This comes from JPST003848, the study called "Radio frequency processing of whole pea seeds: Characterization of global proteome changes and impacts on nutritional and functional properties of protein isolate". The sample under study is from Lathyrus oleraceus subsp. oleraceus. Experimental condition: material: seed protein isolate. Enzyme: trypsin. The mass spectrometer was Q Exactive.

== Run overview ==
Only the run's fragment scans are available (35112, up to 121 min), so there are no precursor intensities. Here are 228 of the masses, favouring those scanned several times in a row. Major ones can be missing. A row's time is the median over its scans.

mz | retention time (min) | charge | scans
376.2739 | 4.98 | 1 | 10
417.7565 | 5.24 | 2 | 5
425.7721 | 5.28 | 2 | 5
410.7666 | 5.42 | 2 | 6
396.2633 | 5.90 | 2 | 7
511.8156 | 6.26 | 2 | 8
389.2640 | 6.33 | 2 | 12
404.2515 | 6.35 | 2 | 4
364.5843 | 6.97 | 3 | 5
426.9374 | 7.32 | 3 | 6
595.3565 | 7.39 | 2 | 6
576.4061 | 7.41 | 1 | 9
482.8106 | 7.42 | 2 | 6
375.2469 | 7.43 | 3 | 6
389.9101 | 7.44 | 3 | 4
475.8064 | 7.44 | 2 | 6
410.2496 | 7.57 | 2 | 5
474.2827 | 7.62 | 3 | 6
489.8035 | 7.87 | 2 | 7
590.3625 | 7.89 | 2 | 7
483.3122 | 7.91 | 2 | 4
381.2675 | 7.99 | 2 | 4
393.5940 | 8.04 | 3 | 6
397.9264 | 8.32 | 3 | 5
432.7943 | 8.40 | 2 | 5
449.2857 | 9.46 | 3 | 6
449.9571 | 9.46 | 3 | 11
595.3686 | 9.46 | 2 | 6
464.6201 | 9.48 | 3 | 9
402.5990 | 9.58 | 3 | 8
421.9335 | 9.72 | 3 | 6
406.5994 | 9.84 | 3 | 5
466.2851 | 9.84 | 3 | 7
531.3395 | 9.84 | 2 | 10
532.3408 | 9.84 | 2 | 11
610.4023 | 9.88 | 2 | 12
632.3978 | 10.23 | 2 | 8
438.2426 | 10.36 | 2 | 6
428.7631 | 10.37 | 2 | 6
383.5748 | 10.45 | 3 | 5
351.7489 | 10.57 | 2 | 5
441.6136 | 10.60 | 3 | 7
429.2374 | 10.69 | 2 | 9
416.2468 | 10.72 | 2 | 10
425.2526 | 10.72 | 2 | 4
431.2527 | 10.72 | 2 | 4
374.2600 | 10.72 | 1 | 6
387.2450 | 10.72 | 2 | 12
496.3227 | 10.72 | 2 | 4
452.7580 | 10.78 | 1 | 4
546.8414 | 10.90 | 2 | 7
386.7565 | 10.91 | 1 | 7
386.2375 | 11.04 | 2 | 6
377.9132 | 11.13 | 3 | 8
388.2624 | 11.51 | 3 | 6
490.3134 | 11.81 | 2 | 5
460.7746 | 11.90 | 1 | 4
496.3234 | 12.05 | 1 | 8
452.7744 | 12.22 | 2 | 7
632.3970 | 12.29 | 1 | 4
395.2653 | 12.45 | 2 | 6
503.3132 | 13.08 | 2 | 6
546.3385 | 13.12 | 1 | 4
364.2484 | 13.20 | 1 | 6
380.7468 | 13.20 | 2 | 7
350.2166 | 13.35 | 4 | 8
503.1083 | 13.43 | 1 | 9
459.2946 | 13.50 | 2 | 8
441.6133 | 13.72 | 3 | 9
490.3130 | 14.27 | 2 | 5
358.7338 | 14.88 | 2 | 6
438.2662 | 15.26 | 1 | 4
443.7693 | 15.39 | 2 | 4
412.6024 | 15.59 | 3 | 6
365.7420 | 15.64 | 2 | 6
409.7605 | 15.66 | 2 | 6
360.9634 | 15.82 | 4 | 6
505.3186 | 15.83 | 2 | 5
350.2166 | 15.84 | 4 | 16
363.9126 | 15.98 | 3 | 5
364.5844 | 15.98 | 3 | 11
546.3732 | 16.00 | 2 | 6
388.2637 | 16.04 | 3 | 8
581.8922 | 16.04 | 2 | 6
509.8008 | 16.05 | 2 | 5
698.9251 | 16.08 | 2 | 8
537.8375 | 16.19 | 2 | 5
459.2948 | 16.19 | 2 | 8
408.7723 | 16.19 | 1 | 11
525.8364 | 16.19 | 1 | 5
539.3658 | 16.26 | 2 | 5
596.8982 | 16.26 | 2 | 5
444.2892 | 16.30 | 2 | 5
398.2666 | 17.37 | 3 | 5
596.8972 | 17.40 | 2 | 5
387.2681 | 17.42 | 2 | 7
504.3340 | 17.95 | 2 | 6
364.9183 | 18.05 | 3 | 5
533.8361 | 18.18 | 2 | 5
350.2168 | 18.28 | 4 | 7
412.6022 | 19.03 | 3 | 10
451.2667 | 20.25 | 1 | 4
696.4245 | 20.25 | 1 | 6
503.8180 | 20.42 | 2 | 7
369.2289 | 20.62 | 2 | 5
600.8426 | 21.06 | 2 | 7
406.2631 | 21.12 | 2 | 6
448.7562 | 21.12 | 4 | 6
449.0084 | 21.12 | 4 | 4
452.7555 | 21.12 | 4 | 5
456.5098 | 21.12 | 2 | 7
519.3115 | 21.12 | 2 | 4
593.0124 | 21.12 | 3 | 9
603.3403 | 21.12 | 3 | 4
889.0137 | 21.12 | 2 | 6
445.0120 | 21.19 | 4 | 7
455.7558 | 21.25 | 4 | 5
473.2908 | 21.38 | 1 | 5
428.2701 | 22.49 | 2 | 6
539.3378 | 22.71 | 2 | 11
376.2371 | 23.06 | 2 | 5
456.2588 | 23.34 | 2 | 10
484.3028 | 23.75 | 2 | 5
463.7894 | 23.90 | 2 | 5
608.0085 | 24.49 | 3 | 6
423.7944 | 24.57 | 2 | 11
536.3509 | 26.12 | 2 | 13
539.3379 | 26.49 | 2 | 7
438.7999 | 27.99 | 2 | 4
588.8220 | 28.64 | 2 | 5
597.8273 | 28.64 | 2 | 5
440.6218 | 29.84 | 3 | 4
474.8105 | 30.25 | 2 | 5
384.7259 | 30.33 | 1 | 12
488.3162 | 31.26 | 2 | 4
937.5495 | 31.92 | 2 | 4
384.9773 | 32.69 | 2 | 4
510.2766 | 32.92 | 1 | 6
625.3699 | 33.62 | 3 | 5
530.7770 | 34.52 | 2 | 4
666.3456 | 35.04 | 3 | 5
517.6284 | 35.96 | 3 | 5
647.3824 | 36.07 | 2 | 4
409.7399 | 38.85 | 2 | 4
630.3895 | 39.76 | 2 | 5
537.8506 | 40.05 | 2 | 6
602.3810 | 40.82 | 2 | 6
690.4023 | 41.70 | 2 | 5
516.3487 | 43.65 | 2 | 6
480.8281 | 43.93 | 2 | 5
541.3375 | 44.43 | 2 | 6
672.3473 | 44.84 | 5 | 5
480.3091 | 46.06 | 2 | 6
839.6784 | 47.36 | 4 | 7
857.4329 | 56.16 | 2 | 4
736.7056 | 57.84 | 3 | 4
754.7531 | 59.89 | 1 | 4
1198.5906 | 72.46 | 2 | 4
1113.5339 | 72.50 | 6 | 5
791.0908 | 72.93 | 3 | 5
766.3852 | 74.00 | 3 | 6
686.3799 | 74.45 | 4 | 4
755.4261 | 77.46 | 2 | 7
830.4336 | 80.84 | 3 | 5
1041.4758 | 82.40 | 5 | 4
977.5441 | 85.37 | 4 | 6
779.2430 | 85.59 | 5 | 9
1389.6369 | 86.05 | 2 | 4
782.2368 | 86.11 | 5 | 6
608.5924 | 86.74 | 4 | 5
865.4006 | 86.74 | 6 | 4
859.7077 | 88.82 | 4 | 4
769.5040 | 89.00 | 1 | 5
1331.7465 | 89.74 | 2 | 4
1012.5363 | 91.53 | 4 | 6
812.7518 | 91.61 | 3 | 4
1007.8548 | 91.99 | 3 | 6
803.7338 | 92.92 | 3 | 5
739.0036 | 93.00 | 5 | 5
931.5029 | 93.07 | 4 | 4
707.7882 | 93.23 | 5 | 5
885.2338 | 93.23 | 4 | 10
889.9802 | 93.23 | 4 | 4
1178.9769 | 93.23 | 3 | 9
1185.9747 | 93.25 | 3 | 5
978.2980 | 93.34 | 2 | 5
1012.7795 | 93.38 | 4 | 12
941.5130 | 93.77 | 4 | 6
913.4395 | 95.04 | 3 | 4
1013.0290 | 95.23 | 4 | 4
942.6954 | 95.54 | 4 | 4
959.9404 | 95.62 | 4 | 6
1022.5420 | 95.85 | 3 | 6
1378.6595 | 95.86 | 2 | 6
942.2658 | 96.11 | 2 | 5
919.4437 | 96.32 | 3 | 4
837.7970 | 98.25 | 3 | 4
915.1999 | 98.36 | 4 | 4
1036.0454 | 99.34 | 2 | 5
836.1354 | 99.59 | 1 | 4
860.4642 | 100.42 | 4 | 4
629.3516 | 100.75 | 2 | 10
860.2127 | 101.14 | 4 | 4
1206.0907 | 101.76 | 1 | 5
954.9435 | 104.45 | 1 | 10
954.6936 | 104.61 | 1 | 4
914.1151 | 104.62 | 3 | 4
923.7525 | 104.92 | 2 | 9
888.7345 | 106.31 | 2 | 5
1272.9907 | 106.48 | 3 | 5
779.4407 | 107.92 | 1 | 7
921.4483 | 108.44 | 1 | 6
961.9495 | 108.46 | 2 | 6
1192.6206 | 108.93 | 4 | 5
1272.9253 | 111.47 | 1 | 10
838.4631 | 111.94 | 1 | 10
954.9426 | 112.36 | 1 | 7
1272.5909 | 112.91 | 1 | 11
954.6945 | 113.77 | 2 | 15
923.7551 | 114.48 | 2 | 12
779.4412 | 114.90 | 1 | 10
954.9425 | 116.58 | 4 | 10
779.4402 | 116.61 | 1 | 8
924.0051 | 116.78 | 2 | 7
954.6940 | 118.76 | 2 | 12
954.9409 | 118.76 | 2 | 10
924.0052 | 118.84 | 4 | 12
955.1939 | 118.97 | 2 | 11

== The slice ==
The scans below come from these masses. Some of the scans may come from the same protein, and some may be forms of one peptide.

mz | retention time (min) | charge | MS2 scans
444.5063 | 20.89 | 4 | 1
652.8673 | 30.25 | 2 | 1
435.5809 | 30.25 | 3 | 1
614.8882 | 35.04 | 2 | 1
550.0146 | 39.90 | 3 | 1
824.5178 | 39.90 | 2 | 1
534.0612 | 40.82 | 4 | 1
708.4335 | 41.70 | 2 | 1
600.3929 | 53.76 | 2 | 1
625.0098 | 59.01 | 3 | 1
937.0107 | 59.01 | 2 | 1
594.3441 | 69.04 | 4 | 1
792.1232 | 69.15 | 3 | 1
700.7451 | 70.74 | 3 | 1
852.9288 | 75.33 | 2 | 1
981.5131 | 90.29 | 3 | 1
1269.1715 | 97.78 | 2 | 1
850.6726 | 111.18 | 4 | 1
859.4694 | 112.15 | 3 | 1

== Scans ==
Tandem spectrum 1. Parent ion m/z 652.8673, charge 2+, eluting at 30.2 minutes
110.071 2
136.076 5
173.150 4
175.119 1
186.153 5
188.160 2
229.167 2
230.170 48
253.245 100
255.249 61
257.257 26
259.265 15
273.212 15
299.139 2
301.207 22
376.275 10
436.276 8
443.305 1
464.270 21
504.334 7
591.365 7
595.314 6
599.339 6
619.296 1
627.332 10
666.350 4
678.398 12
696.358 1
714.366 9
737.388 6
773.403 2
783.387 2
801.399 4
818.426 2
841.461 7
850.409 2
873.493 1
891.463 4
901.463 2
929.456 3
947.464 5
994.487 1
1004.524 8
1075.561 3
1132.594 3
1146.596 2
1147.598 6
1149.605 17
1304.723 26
Interpretation: (tmt)-AYYSSQK(tmt), 99%
Fragment ions: 136.076 is imm Y | 230.170 is whole tag | 273.212 is a1 | 301.207 is b1 | 376.275 is y1 | 436.276 is a2 | 464.270 is b2 | 504.334 is y2 | 591.365 is y3 | 599.339 is a3 | 627.332 is b3 | 678.398 is y4 | 696.358 is b4-H2O | 714.366 is b4 | 773.403 is a5 | 783.387 is b5-H2O | 801.399 is b5 | 841.461 is y5 | 901.463 is a6 | 929.456 is b6 | 1004.524 is y6 | 1304.723 is prec

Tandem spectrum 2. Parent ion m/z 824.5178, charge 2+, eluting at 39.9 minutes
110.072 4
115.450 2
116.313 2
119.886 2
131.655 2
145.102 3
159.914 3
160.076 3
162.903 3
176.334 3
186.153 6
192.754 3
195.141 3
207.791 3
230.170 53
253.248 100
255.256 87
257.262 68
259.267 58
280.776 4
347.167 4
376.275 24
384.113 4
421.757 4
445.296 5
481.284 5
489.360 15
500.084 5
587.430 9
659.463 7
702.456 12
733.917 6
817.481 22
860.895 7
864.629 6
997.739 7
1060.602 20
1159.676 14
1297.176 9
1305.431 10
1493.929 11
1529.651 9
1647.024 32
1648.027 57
Interpretation: (tmt)-K(tmt)DDTAAVLK(tmt), 99%
Fragment ions: 230.170 is whole tag | 376.275 is y1 | 489.360 is y2 | 587.430 is b1 | 659.463 is y4 | 702.456 is b2 | 817.481 is b3 | 1060.602 is b6 | 1159.676 is b7 | 1648.027 is prec

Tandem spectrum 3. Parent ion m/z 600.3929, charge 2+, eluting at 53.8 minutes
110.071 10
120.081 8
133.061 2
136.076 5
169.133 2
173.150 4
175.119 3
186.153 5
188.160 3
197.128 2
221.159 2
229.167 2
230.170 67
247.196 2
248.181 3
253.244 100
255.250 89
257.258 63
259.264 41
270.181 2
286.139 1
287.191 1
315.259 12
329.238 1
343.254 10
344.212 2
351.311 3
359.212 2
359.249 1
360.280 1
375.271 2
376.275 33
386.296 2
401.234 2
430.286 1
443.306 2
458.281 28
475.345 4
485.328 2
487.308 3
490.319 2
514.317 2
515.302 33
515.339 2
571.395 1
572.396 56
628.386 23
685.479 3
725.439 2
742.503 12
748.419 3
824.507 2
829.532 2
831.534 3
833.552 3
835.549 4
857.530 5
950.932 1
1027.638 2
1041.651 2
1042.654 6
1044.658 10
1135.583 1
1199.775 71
Interpretation: (tmt)-IDGLPVK(tmt), 99%
Fragment ions: 230.170 is whole tag | 286.139 is DGL internal | 315.259 is a1 | 343.254 is b1 | 359.249 is y1-NH3 | 376.275 is y1 | 430.286 is a2 | 458.281 is b2 | 475.345 is y2 | 487.308 is a3 | 515.302 is b3 | 572.396 is y3 | 628.386 is b4 | 685.479 is y4 | 725.439 is b5 | 742.503 is y5 | 824.507 is b6 | 857.530 is y6 | 1199.775 is prec

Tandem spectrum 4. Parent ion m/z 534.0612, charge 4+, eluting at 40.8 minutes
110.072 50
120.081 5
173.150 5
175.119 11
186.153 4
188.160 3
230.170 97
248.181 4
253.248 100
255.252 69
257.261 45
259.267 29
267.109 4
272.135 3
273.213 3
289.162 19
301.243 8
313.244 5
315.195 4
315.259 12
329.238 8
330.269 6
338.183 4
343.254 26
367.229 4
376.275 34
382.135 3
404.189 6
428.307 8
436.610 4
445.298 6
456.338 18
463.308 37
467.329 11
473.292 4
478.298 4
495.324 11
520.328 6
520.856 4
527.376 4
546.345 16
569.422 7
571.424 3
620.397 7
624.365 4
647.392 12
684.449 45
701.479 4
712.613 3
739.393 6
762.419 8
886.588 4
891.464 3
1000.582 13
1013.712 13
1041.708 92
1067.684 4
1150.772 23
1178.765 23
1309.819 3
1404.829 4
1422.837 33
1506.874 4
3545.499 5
Interpretation: (tmt)-IILDK(tmt)HEDTM(ox)SK(tmt), 99%
Fragment ions: 110.072 is imm H | 230.170 is whole tag | 315.259 is a1 | 343.254 is b1 | 376.275 is y1 | 382.135 is HED internal | 436.610 is b7+++ | 445.298 is y2-H2O | 456.338 is b2 | 463.308 is y2 | 546.345 is y3-CH4SO | 569.422 is b3 | 624.365 is K(tmt)HE internal | 647.392 is y4-CH4SO | 684.449 is b4 | 739.393 is DK(tmt)HE internal | 762.419 is y5-CH4SO | 891.464 is y6-CH4SO | 1013.712 is a5 | 1041.708 is b5 | 1150.772 is a6 | 1178.765 is b6 | 1404.829 is b8-H2O | 1422.837 is b8

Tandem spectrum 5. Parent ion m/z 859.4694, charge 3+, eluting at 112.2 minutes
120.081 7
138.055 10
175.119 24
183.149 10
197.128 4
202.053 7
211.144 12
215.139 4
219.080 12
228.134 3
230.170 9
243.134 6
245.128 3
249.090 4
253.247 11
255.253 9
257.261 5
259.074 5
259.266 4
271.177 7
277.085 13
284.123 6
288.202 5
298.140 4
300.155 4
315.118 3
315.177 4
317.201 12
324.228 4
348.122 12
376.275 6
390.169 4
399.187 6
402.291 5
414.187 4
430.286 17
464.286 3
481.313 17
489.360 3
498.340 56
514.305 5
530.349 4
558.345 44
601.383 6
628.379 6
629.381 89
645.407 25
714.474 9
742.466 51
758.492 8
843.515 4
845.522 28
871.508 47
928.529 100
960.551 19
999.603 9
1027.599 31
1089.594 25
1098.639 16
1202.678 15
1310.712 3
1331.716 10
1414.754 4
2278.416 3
Interpretation: (tmt)-SIQALEGVAM(ox)ELEDSLFPLLR, 99%
Fragment ions: 120.081 is imm F | 175.119 is y1 | 183.149 is PL-CO internal | 211.144 is PL internal | 215.139 is LE-CO internal | 219.080 is AM(ox) internal | 228.134 is GVA internal | 230.170 is whole tag | 243.134 is LE internal | 245.128 is FP internal | 249.090 is M(ox)E-CO internal | 259.074 is M(ox)E-H2O internal | 271.177 is y2-NH3 | 277.085 is M(ox)E internal | 288.202 is y2 | 300.155 is LEG internal | 317.201 is b1 | 324.228 is PLL internal | 348.122 is AM(ox)E internal | 390.169 is M(ox)EL internal | 402.291 is a2 | 430.286 is b2 | 481.313 is y4-NH3 | 498.340 is y4 | 530.349 is a3 | 558.345 is b3 | 601.383 is a4 | 628.379 is y5-NH3 | 629.381 is b4 | 645.407 is y5 | 714.474 is a5 | 742.466 is b5 | 758.492 is y6 | 843.515 is a6 | 845.522 is y7 | 871.508 is b6 | 928.529 is b7 | 960.551 is y8 | 999.603 is a8 | 1027.599 is b8 | 1089.594 is y9 | 1098.639 is b9 | 1202.678 is y10 | 1310.712 is b11-CH4SO | 1331.716 is y11 | 1414.754 is y12-CH4SO

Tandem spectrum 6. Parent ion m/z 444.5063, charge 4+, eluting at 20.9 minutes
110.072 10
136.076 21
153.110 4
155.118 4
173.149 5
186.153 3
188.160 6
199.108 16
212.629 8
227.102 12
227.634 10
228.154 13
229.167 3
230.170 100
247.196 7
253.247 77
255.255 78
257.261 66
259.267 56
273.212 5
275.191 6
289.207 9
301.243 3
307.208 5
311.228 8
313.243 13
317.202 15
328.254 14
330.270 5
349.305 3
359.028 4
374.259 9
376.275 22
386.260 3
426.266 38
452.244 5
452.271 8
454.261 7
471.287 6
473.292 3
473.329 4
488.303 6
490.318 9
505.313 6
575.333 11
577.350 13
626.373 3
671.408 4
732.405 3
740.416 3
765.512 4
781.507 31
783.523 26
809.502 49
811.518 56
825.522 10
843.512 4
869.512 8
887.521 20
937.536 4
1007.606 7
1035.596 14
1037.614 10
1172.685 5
Interpretation: unassigned

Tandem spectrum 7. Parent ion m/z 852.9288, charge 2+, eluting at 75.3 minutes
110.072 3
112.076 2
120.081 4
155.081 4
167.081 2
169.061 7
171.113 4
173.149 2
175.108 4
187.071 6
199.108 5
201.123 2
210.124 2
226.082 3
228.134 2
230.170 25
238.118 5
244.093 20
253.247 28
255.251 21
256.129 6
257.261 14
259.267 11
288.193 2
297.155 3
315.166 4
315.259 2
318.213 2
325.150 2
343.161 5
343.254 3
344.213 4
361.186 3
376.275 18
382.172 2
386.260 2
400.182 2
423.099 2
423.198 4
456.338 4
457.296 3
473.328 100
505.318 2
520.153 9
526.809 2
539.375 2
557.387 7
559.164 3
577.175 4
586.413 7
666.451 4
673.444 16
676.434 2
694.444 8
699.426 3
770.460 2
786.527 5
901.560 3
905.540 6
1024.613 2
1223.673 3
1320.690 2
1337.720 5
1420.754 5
Interpretation: [+42.0106]-SGGVGPTGC[+45.9877]DISLPK[+229.1629], 90%
Fragment ions: 155.081 is GP internal | 169.061 is b2-H2O | 171.113 is PT-CO internal | 187.071 is b2 | 199.108 is PT internal | 201.123 is IS internal | 226.082 is b3-H2O | 230.170 is whole tag | 238.118 is GPT-H2O internal | 244.093 is b3 | 256.129 is GPT internal | 315.166 is a4 | 325.150 is b4-H2O | 343.161 is b4 | 376.275 is y1 | 382.172 is b5-H2O | 400.182 is b5 | 423.099 is TGC[+45.9877]D internal | 473.328 is y2 | 520.153 is PTGC[+45.9877]D internal | 586.413 is y3 | 673.444 is y4 | 786.527 is y5 | 901.560 is y6

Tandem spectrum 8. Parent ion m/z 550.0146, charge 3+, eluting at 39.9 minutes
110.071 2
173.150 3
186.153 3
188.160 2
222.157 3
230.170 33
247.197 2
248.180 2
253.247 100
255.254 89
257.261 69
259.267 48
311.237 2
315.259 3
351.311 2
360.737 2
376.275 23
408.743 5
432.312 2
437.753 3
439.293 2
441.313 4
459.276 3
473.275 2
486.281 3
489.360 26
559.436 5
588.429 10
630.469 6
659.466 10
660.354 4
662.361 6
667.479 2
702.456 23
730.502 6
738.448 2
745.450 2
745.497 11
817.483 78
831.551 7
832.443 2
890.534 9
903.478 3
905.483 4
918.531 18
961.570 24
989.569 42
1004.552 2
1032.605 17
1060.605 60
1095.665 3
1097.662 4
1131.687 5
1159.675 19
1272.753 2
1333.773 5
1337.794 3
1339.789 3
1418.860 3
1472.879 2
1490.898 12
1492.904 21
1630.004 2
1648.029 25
Same neutral mass as scan 2, at another charge and at about the same time. Recurring here: that scan's b2, b3, b6, b7, y1, y2 and y4.
Interpretation: (tmt)-K(tmt)DDTAAVLK(tmt), 99%
Fragment ions: 230.170 is whole tag | 376.275 is y1 | 486.281 is b5-H2O++ | 489.360 is y2 | 559.436 is a1 | 588.429 is y3 | 659.466 is y4 | 702.456 is b2 | 730.502 is y5 | 817.483 is b3 | 831.551 is y6 | 890.534 is a4 | 918.531 is b4 | 961.570 is a5 | 989.569 is b5 | 1032.605 is a6 | 1060.605 is b6 | 1159.675 is b7 | 1272.753 is b8 | 1648.029 is prec

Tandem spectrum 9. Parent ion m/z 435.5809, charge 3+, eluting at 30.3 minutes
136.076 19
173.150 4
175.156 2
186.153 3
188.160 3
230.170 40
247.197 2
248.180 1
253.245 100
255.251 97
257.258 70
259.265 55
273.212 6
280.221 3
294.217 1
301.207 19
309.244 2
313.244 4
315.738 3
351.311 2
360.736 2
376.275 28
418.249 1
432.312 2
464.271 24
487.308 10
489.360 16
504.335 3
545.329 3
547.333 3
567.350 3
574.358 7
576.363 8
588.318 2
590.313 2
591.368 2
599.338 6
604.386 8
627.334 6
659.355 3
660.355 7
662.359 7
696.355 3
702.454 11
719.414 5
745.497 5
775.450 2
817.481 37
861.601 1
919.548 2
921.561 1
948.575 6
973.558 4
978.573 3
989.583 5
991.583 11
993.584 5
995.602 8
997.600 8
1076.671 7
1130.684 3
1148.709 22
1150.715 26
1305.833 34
Same neutral mass as scan 1, in a different charge state and at about the same time. The peaks in common include that scan's b1, b2, b3, y1, y2 and y3.
Interpretation: (tmt)-AYYSSQK(tmt), 98%
Fragment ions: 136.076 is imm Y | 230.170 is whole tag | 273.212 is a1 | 301.207 is b1 | 376.275 is y1 | 464.271 is b2 | 487.308 is y2-NH3 | 504.335 is y2 | 591.368 is y3 | 599.338 is a3 | 627.334 is b3 | 696.355 is b4-H2O

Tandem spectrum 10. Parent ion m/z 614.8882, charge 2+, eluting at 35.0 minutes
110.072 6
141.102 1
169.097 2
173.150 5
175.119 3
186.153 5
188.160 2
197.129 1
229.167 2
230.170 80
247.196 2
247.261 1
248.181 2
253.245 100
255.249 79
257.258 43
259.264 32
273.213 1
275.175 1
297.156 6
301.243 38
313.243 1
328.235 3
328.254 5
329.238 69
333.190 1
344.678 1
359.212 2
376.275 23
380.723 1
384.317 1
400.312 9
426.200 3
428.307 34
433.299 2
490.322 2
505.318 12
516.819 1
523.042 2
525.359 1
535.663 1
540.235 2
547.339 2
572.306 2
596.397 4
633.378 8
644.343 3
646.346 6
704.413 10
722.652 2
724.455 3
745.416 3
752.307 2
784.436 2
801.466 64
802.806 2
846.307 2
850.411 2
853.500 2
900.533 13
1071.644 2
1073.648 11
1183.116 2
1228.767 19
Interpretation: (tmt)-VVPAQEK(tmt), 99%
Fragment ions: 230.170 is whole tag | 297.156 is PAQ internal | 301.243 is a1 | 329.238 is b1 | 376.275 is y1 | 400.312 is a2 | 426.200 is PAQE internal | 428.307 is b2 | 505.318 is y2 | 525.359 is b3 | 596.397 is b4 | 633.378 is y3 | 704.413 is y4 | 724.455 is b5 | 784.436 is y5-NH3 | 801.466 is y5 | 853.500 is b6 | 900.533 is y6 | 1228.767 is prec

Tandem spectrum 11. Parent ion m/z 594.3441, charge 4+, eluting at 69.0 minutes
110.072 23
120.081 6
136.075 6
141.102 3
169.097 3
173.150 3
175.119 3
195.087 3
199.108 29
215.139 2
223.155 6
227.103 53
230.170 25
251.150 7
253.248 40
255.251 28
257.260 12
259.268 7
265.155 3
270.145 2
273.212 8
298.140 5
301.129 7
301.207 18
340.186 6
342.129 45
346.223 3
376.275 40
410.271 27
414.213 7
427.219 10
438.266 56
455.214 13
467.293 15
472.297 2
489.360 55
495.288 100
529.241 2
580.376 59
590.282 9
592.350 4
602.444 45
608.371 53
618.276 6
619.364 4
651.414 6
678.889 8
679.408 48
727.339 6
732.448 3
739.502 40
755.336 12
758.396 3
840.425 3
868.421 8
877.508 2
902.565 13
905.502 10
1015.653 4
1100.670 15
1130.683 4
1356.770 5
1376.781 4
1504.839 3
Interpretation: (tmt)-AHGLAPEIPEDLYHLIK(tmt), 99%
Fragment ions: 110.072 is imm H | 136.075 is imm Y | 141.102 is AP-CO internal | 169.097 is AP internal | 195.087 is HG internal | 199.108 is PE-CO internal | 223.155 is HL-CO internal | 227.103 is PE internal | 230.170 is whole tag | 251.150 is HL internal | 273.212 is a1 | 298.140 is APE internal | 301.129 is YH internal | 301.207 is b1 | 340.186 is PEI internal | 342.129 is PED internal | 376.275 is y1 | 410.271 is a2 | 414.213 is LYH internal | 438.266 is b2 | 455.214 is IPED internal | 467.293 is a3 | 489.360 is y2 | 495.288 is b3 | 529.241 is DLYH internal | 580.376 is a4 | 602.444 is y3 | 608.371 is b4 | 618.276 is PEDLY internal | 651.414 is a5 | 678.889 is y9++ | 679.408 is b5 | 739.502 is y4 | 755.336 is PEDLYH internal | 877.508 is a7 | 902.565 is y5 | 905.502 is b7 | 1015.653 is y6 | 1130.683 is y7 | 1356.770 is y9

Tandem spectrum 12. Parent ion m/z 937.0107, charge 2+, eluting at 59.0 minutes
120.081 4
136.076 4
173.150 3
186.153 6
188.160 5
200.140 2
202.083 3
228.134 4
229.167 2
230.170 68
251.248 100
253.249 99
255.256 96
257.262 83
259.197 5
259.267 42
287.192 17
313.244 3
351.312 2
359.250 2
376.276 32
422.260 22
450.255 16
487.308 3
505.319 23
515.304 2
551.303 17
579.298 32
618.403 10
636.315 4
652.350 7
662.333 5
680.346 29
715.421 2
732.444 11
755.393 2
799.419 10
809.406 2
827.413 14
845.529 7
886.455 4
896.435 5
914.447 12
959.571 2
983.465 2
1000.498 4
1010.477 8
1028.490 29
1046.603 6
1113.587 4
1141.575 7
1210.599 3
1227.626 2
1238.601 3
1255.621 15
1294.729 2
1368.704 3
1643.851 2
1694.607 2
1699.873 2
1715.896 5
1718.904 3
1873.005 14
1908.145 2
Interpretation: (tmt)-GYETFSNINIEK(tmt), 75%; else other, 25%
Fragment ions: 120.081 is imm F | 136.076 is imm Y | 230.170 is whole tag | 259.197 is a1 | 287.192 is b1 | 359.250 is y1-NH3 | 376.276 is y1 | 422.260 is a2 | 450.255 is b2 | 487.308 is y2-H2O | 505.319 is y2 | 551.303 is a3 | 579.298 is b3 | 618.403 is y3 | 652.350 is a4 | 662.333 is b4-H2O | 680.346 is b4 | 715.421 is y4-NH3 | 732.444 is y4 | 799.419 is a5 | 809.406 is b5-H2O | 827.413 is b5 | 845.529 is y5 | 886.455 is a6 | 896.435 is b6-H2O | 914.447 is b6 | 959.571 is y6 | 1000.498 is a7 | 1010.477 is b7-H2O | 1028.490 is b7 | 1046.603 is y7 | 1141.575 is b8 | 1227.626 is a9 | 1255.621 is b9 | 1294.729 is y9 | 1368.704 is b10 | 1873.005 is prec

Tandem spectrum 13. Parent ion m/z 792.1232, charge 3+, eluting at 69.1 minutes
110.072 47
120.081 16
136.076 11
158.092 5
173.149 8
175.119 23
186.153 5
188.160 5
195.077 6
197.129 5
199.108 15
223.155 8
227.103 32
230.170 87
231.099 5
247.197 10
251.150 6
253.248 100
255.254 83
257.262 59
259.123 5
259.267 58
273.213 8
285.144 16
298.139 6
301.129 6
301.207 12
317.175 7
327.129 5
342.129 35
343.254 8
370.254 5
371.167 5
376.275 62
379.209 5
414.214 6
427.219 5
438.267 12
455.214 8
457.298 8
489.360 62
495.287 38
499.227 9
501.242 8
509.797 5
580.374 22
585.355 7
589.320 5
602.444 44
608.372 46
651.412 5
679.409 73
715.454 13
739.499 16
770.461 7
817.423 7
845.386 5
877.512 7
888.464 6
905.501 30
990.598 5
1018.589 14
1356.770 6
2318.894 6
The same neutral mass as scan 11, in a different charge state and at about the same time. Recurring here: that scan's b4, b5, b7, y1, y2, y3, y4 and y9.
Interpretation: (tmt)-AHGLAPEIPEDLYHLIK(tmt), 99%
Fragment ions: 110.072 is imm H | 136.076 is imm Y | 230.170 is whole tag | 273.213 is a1 | 298.139 is APE internal | 301.207 is b1 | 342.129 is PED internal | 370.254 is y4++ | 376.275 is y1 | 379.209 is HGLA internal | 414.214 is LYH internal | 438.267 is b2 | 455.214 is IPED internal | 489.360 is y2 | 495.287 is b3 | 509.797 is b8++ | 580.374 is a4 | 602.444 is y3 | 608.372 is b4 | 651.412 is a5 | 679.409 is b5 | 739.499 is y4 | 877.512 is a7 | 905.501 is b7 | 990.598 is a8 | 1018.589 is b8 | 1356.770 is y9

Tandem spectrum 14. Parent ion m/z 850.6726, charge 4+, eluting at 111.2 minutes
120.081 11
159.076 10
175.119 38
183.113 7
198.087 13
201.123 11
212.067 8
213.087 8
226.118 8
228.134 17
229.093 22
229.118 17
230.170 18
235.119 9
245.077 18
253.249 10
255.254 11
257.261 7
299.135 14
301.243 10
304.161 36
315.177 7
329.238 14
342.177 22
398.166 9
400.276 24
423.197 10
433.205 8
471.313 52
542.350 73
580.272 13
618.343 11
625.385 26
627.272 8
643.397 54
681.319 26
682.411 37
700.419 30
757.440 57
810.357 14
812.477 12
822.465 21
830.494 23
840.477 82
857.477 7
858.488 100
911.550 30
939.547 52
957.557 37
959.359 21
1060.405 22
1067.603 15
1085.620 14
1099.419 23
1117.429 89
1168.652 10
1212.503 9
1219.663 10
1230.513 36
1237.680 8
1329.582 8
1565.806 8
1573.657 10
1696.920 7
Interpretation: [+229.1629]-VAAATGGTVQTSVNNIIDEVLGTC[+45.9877]ETFEER, 90%
Fragment ions: 120.081 is imm F | 159.076 is TG internal | 175.119 is y1 | 183.113 is TV-H2O internal | 201.123 is TV internal | 228.134 is VQ internal | 229.093 is NN internal | 229.118 is ID internal | 230.170 is whole tag | 245.077 is DE internal | 301.243 is a1 | 304.161 is y2 | 329.238 is b1 | 342.177 is NNI internal | 400.276 is b2 | 433.205 is y3 | 471.313 is b3 | 542.350 is b4 | 580.272 is y4 | 625.385 is b5-H2O | 643.397 is b5 | 681.319 is y5 | 682.411 is b6-H2O | 700.419 is b6 | 757.440 is b7 | 810.357 is y6 | 830.494 is a8 | 840.477 is b8-H2O | 858.488 is b8 | 939.547 is b9-H2O | 957.557 is b9 | 959.359 is y7 | 1060.405 is y8 | 1067.603 is b10-H2O | 1085.620 is b10 | 1099.419 is y9-H2O | 1117.429 is y9 | 1168.652 is b11-H2O | 1212.503 is y10-H2O | 1230.513 is y10 | 1329.582 is y11 | 1573.657 is y13 | 1696.920 is b16-NH3

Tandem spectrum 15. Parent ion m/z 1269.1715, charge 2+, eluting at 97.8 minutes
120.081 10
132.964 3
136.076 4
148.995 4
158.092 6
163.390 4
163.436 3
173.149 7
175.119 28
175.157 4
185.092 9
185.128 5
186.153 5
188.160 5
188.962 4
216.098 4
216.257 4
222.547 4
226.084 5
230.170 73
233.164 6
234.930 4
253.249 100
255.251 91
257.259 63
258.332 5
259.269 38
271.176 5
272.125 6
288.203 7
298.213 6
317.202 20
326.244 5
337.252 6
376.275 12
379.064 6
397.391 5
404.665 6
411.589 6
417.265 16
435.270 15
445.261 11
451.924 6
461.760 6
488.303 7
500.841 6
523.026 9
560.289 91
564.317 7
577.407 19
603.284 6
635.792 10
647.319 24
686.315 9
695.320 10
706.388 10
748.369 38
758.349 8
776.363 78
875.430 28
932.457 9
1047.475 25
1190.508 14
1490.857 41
Interpretation: (tmt)-SQDSEVGDGTTTVVLLAAEFLR, 99%
Fragment ions: 120.081 is imm F | 158.092 is y1-NH3 | 175.119 is y1 | 185.128 is LA internal | 230.170 is whole tag | 271.176 is y2-NH3 | 272.125 is VGD internal | 288.203 is y2 | 298.213 is LLA internal | 317.202 is b1 | 326.244 is VLL internal | 417.265 is a2 | 435.270 is y3 | 445.261 is b2 | 560.289 is b3 | 564.317 is y4 | 647.319 is b4 | 706.388 is y6 | 748.369 is a5 | 758.349 is b5-H2O | 776.363 is b5 | 875.430 is b6 | 932.457 is b7 | 1047.475 is b8 | 1490.857 is y14

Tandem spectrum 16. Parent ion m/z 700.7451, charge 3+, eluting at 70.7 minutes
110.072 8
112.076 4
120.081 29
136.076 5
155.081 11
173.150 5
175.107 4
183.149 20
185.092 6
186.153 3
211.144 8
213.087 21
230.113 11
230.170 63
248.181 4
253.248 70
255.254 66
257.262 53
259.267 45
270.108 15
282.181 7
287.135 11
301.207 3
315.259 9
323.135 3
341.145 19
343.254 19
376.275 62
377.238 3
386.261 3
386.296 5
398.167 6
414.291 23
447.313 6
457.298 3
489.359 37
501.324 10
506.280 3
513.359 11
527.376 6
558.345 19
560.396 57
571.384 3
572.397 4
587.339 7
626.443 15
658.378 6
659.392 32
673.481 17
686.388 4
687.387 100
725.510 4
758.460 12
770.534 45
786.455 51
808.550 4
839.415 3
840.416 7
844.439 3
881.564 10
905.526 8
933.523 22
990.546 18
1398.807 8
Interpretation: (tmt)-LASGEVFGPDQPIALK(tmt), 99%
Fragment ions: 120.081 is imm F | 155.081 is GP internal | 183.149 is PI-CO internal | 185.092 is PD-CO internal | 211.144 is PI internal | 213.087 is PD internal | 230.170 is whole tag | 270.108 is GPD internal | 282.181 is PIA internal | 315.259 is a1 | 341.145 is PDQ internal | 343.254 is b1 | 376.275 is y1 | 386.296 is a2 | 398.167 is GPDQ internal | 414.291 is b2 | 489.359 is y2 | 501.324 is b3 | 558.345 is b4 | 560.396 is y3 | 659.392 is a5 | 673.481 is y4 | 687.387 is b5 | 758.460 is a6 | 770.534 is y5 | 786.455 is b6 | 881.564 is y6-NH3 | 905.526 is a7 | 933.523 is b7 | 990.546 is b8

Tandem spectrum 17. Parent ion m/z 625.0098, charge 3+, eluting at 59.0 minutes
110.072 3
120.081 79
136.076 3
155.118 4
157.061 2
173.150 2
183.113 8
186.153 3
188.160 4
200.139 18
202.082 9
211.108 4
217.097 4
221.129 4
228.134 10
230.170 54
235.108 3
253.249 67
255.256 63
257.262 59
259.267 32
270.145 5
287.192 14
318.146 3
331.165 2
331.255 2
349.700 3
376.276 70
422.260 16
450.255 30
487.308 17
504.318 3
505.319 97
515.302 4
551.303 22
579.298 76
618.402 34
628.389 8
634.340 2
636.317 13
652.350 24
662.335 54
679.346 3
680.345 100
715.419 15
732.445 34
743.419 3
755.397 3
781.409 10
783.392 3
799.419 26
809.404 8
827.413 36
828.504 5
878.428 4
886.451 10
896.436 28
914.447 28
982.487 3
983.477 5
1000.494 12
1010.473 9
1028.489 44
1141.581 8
Interpretation: (tmt)-GYETFSNINIEK(tmt), 75%; else other, 25%
Fragment ions: 120.081 is imm F | 136.076 is imm Y | 200.139 is NI-CO internal | 202.082 is SN internal | 217.097 is FS-H2O internal | 228.134 is NI internal | 230.170 is whole tag | 235.108 is FS internal | 287.192 is b1 | 376.276 is y1 | 422.260 is a2 | 450.255 is b2 | 487.308 is y2-H2O | 505.319 is y2 | 551.303 is a3 | 579.298 is b3 | 618.402 is y3 | 652.350 is a4 | 662.335 is b4-H2O | 680.345 is b4 | 715.419 is y4-NH3 | 732.445 is y4 | 799.419 is a5 | 809.404 is b5-H2O | 827.413 is b5 | 828.504 is y5-NH3 | 886.451 is a6 | 896.436 is b6-H2O | 914.447 is b6 | 1000.494 is a7 | 1010.473 is b7-H2O | 1028.489 is b7 | 1141.581 is b8

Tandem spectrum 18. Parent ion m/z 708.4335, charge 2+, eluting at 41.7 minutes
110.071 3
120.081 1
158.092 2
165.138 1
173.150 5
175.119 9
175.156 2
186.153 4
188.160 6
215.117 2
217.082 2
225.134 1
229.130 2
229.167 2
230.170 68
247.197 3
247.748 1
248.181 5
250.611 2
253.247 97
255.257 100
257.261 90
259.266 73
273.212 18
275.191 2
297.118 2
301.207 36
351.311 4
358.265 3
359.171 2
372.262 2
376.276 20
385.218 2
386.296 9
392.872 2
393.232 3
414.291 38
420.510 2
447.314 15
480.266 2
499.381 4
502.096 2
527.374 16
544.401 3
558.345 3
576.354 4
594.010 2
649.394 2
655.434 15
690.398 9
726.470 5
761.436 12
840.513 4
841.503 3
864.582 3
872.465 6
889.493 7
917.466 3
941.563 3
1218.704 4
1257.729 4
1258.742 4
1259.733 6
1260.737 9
Interpretation: (tmt)-ALIQANEAK(tmt), 99%
Fragment ions: 230.170 is whole tag | 273.212 is a1 | 301.207 is b1 | 358.265 is y1-H2O | 376.276 is y1 | 386.296 is a2 | 414.291 is b2 | 447.314 is y2 | 499.381 is a3 | 527.374 is b3 | 558.345 is y3-H2O | 576.354 is y3 | 655.434 is b4 | 690.398 is y4 | 726.470 is b5 | 761.436 is y5 | 840.513 is b6 | 872.465 is y6-NH3 | 889.493 is y6

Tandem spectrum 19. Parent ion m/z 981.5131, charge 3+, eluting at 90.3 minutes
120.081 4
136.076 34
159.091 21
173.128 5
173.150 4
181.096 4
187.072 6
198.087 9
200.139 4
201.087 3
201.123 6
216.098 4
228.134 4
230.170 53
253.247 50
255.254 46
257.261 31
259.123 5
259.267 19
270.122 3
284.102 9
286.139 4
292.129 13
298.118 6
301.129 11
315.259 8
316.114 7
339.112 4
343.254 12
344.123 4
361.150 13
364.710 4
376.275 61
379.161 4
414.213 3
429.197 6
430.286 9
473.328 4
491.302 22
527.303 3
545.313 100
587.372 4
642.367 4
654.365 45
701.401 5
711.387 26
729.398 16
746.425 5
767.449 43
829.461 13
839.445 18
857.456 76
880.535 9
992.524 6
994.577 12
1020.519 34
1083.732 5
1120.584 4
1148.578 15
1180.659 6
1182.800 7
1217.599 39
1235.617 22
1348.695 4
Interpretation: (tmt)-LSDPSQYQSIVDAEWNIIYDK(tmt), 99%
Fragment ions: 136.076 is imm Y | 159.091 is imm W | 173.128 is SI-CO internal | 187.072 is DA internal | 198.087 is SQ-H2O internal | 200.139 is NI-CO internal | 201.087 is AE internal | 201.123 is SI internal | 216.098 is SQ internal | 228.134 is NI internal | 230.170 is whole tag | 286.139 is VDA internal | 292.129 is QY internal | 301.129 is WN internal | 315.259 is a1 | 316.114 is DAE internal | 343.254 is b1 | 361.150 is SQY-H2O internal | 376.275 is y1 | 379.161 is SQY internal | 414.213 is WNI internal | 430.286 is b2 | 491.302 is y2 | 527.303 is b3-H2O | 545.313 is b3 | 642.367 is b4 | 654.365 is y3 | 701.401 is a5 | 711.387 is b5-H2O | 729.398 is b5 | 767.449 is y4 | 829.461 is a6 | 839.445 is b6-H2O | 857.456 is b6 | 880.535 is y5 | 992.524 is a7 | 994.577 is y6 | 1020.519 is b7 | 1120.584 is a8 | 1148.578 is b8 | 1180.659 is y7 | 1217.599 is b9-H2O | 1235.617 is b9 | 1348.695 is b10

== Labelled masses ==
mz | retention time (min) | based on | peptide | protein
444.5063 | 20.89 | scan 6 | unknown | -
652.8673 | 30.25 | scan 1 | (tmt)-AYYSSQK(tmt) | DUF7733 domain-containing protein (A0A9D5AA18)
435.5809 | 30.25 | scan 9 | (tmt)-AYYSSQK(tmt) | DUF7733 domain-containing protein (A0A9D5AA18)
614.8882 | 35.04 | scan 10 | (tmt)-VVPAQEK(tmt) | 26S proteasome non-ATPase regulatory subunit 1 homolog (A0A9D4ZTB4)
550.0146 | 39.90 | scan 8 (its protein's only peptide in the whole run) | (tmt)-K(tmt)DDTAAVLK(tmt) | adenylate kinase (A0A9D5AS10) (rests on one peptide)
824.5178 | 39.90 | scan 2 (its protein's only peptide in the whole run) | (tmt)-K(tmt)DDTAAVLK(tmt) | adenylate kinase (A0A9D5AS10) (rests on one peptide)
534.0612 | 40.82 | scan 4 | (tmt)-IILDK(tmt)HEDTM(ox)SK(tmt) | 26S proteasome non-ATPase regulatory subunit 1 homolog (A0A9D4ZTB4)
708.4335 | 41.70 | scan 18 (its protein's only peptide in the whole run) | (tmt)-ALIQANEAK(tmt) | Uncharacterized protein (A0A9D4X3T6) (rests on one peptide)
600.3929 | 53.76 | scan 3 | (tmt)-IDGLPVK(tmt) | Malate dehydrogenase [NADP], chloroplastic (P21528)
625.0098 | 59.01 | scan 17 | (tmt)-GYETFSNINIEK(tmt) (uncertain) | -
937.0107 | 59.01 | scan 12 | (tmt)-GYETFSNINIEK(tmt) (uncertain) | -
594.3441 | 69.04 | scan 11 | (tmt)-AHGLAPEIPEDLYHLIK(tmt) | RPS13
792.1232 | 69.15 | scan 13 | (tmt)-AHGLAPEIPEDLYHLIK(tmt) | RPS13
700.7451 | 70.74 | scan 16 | (tmt)-LASGEVFGPDQPIALK(tmt) | Malate dehydrogenase [NADP], chloroplastic (P21528)
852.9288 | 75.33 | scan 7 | [+42.0106]-SGGVGPTGC[+45.9877]DISLPK[+229.1629] | DUF7733 domain-containing protein (A0A9D5AA18)
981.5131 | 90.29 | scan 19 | (tmt)-LSDPSQYQSIVDAEWNIIYDK(tmt) | T-complex protein 1 subunit eta (A0A9D4YAC2)
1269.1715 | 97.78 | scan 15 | (tmt)-SQDSEVGDGTTTVVLLAAEFLR | T-complex protein 1 subunit eta (A0A9D4YAC2)
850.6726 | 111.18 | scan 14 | [+229.1629]-VAAATGGTVQTSVNNIIDEVLGTC[+45.9877]ETFEER | T-complex protein 1 subunit eta (A0A9D4YAC2)
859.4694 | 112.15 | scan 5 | (tmt)-SIQALEGVAM(ox)ELEDSLFPLLR | Malate dehydrogenase [NADP], chloroplastic (P21528)

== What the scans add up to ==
- Scans 1, 7 and 9: 2 peptides of DUF7733 domain-containing protein (KIW84_065345, A0A9D5AA18). These scans cover residues 2-16 and 243-249 of its 251 residues.
- Scans 3, 5 and 16: 3 peptides of Malate dehydrogenase [NADP], chloroplastic (P21528). These scans cover residues 118-133, 140-160 and 294-300 of its 441 residues.
- Scans 4 and 10: 2 peptides of 26S proteasome non-ATPase regulatory subunit 1 homolog (KIW84_070205, A0A9D4ZTB4). These scans cover residues 731-742 and 922-928 of its 1005 residues.
- Scans 14, 15 and 19: 3 peptides of T-complex protein 1 subunit eta (KIW84_020727, A0A9D4YAC2). These scans cover residues 88-109, 260-280 and 325-354 of its 561 residues.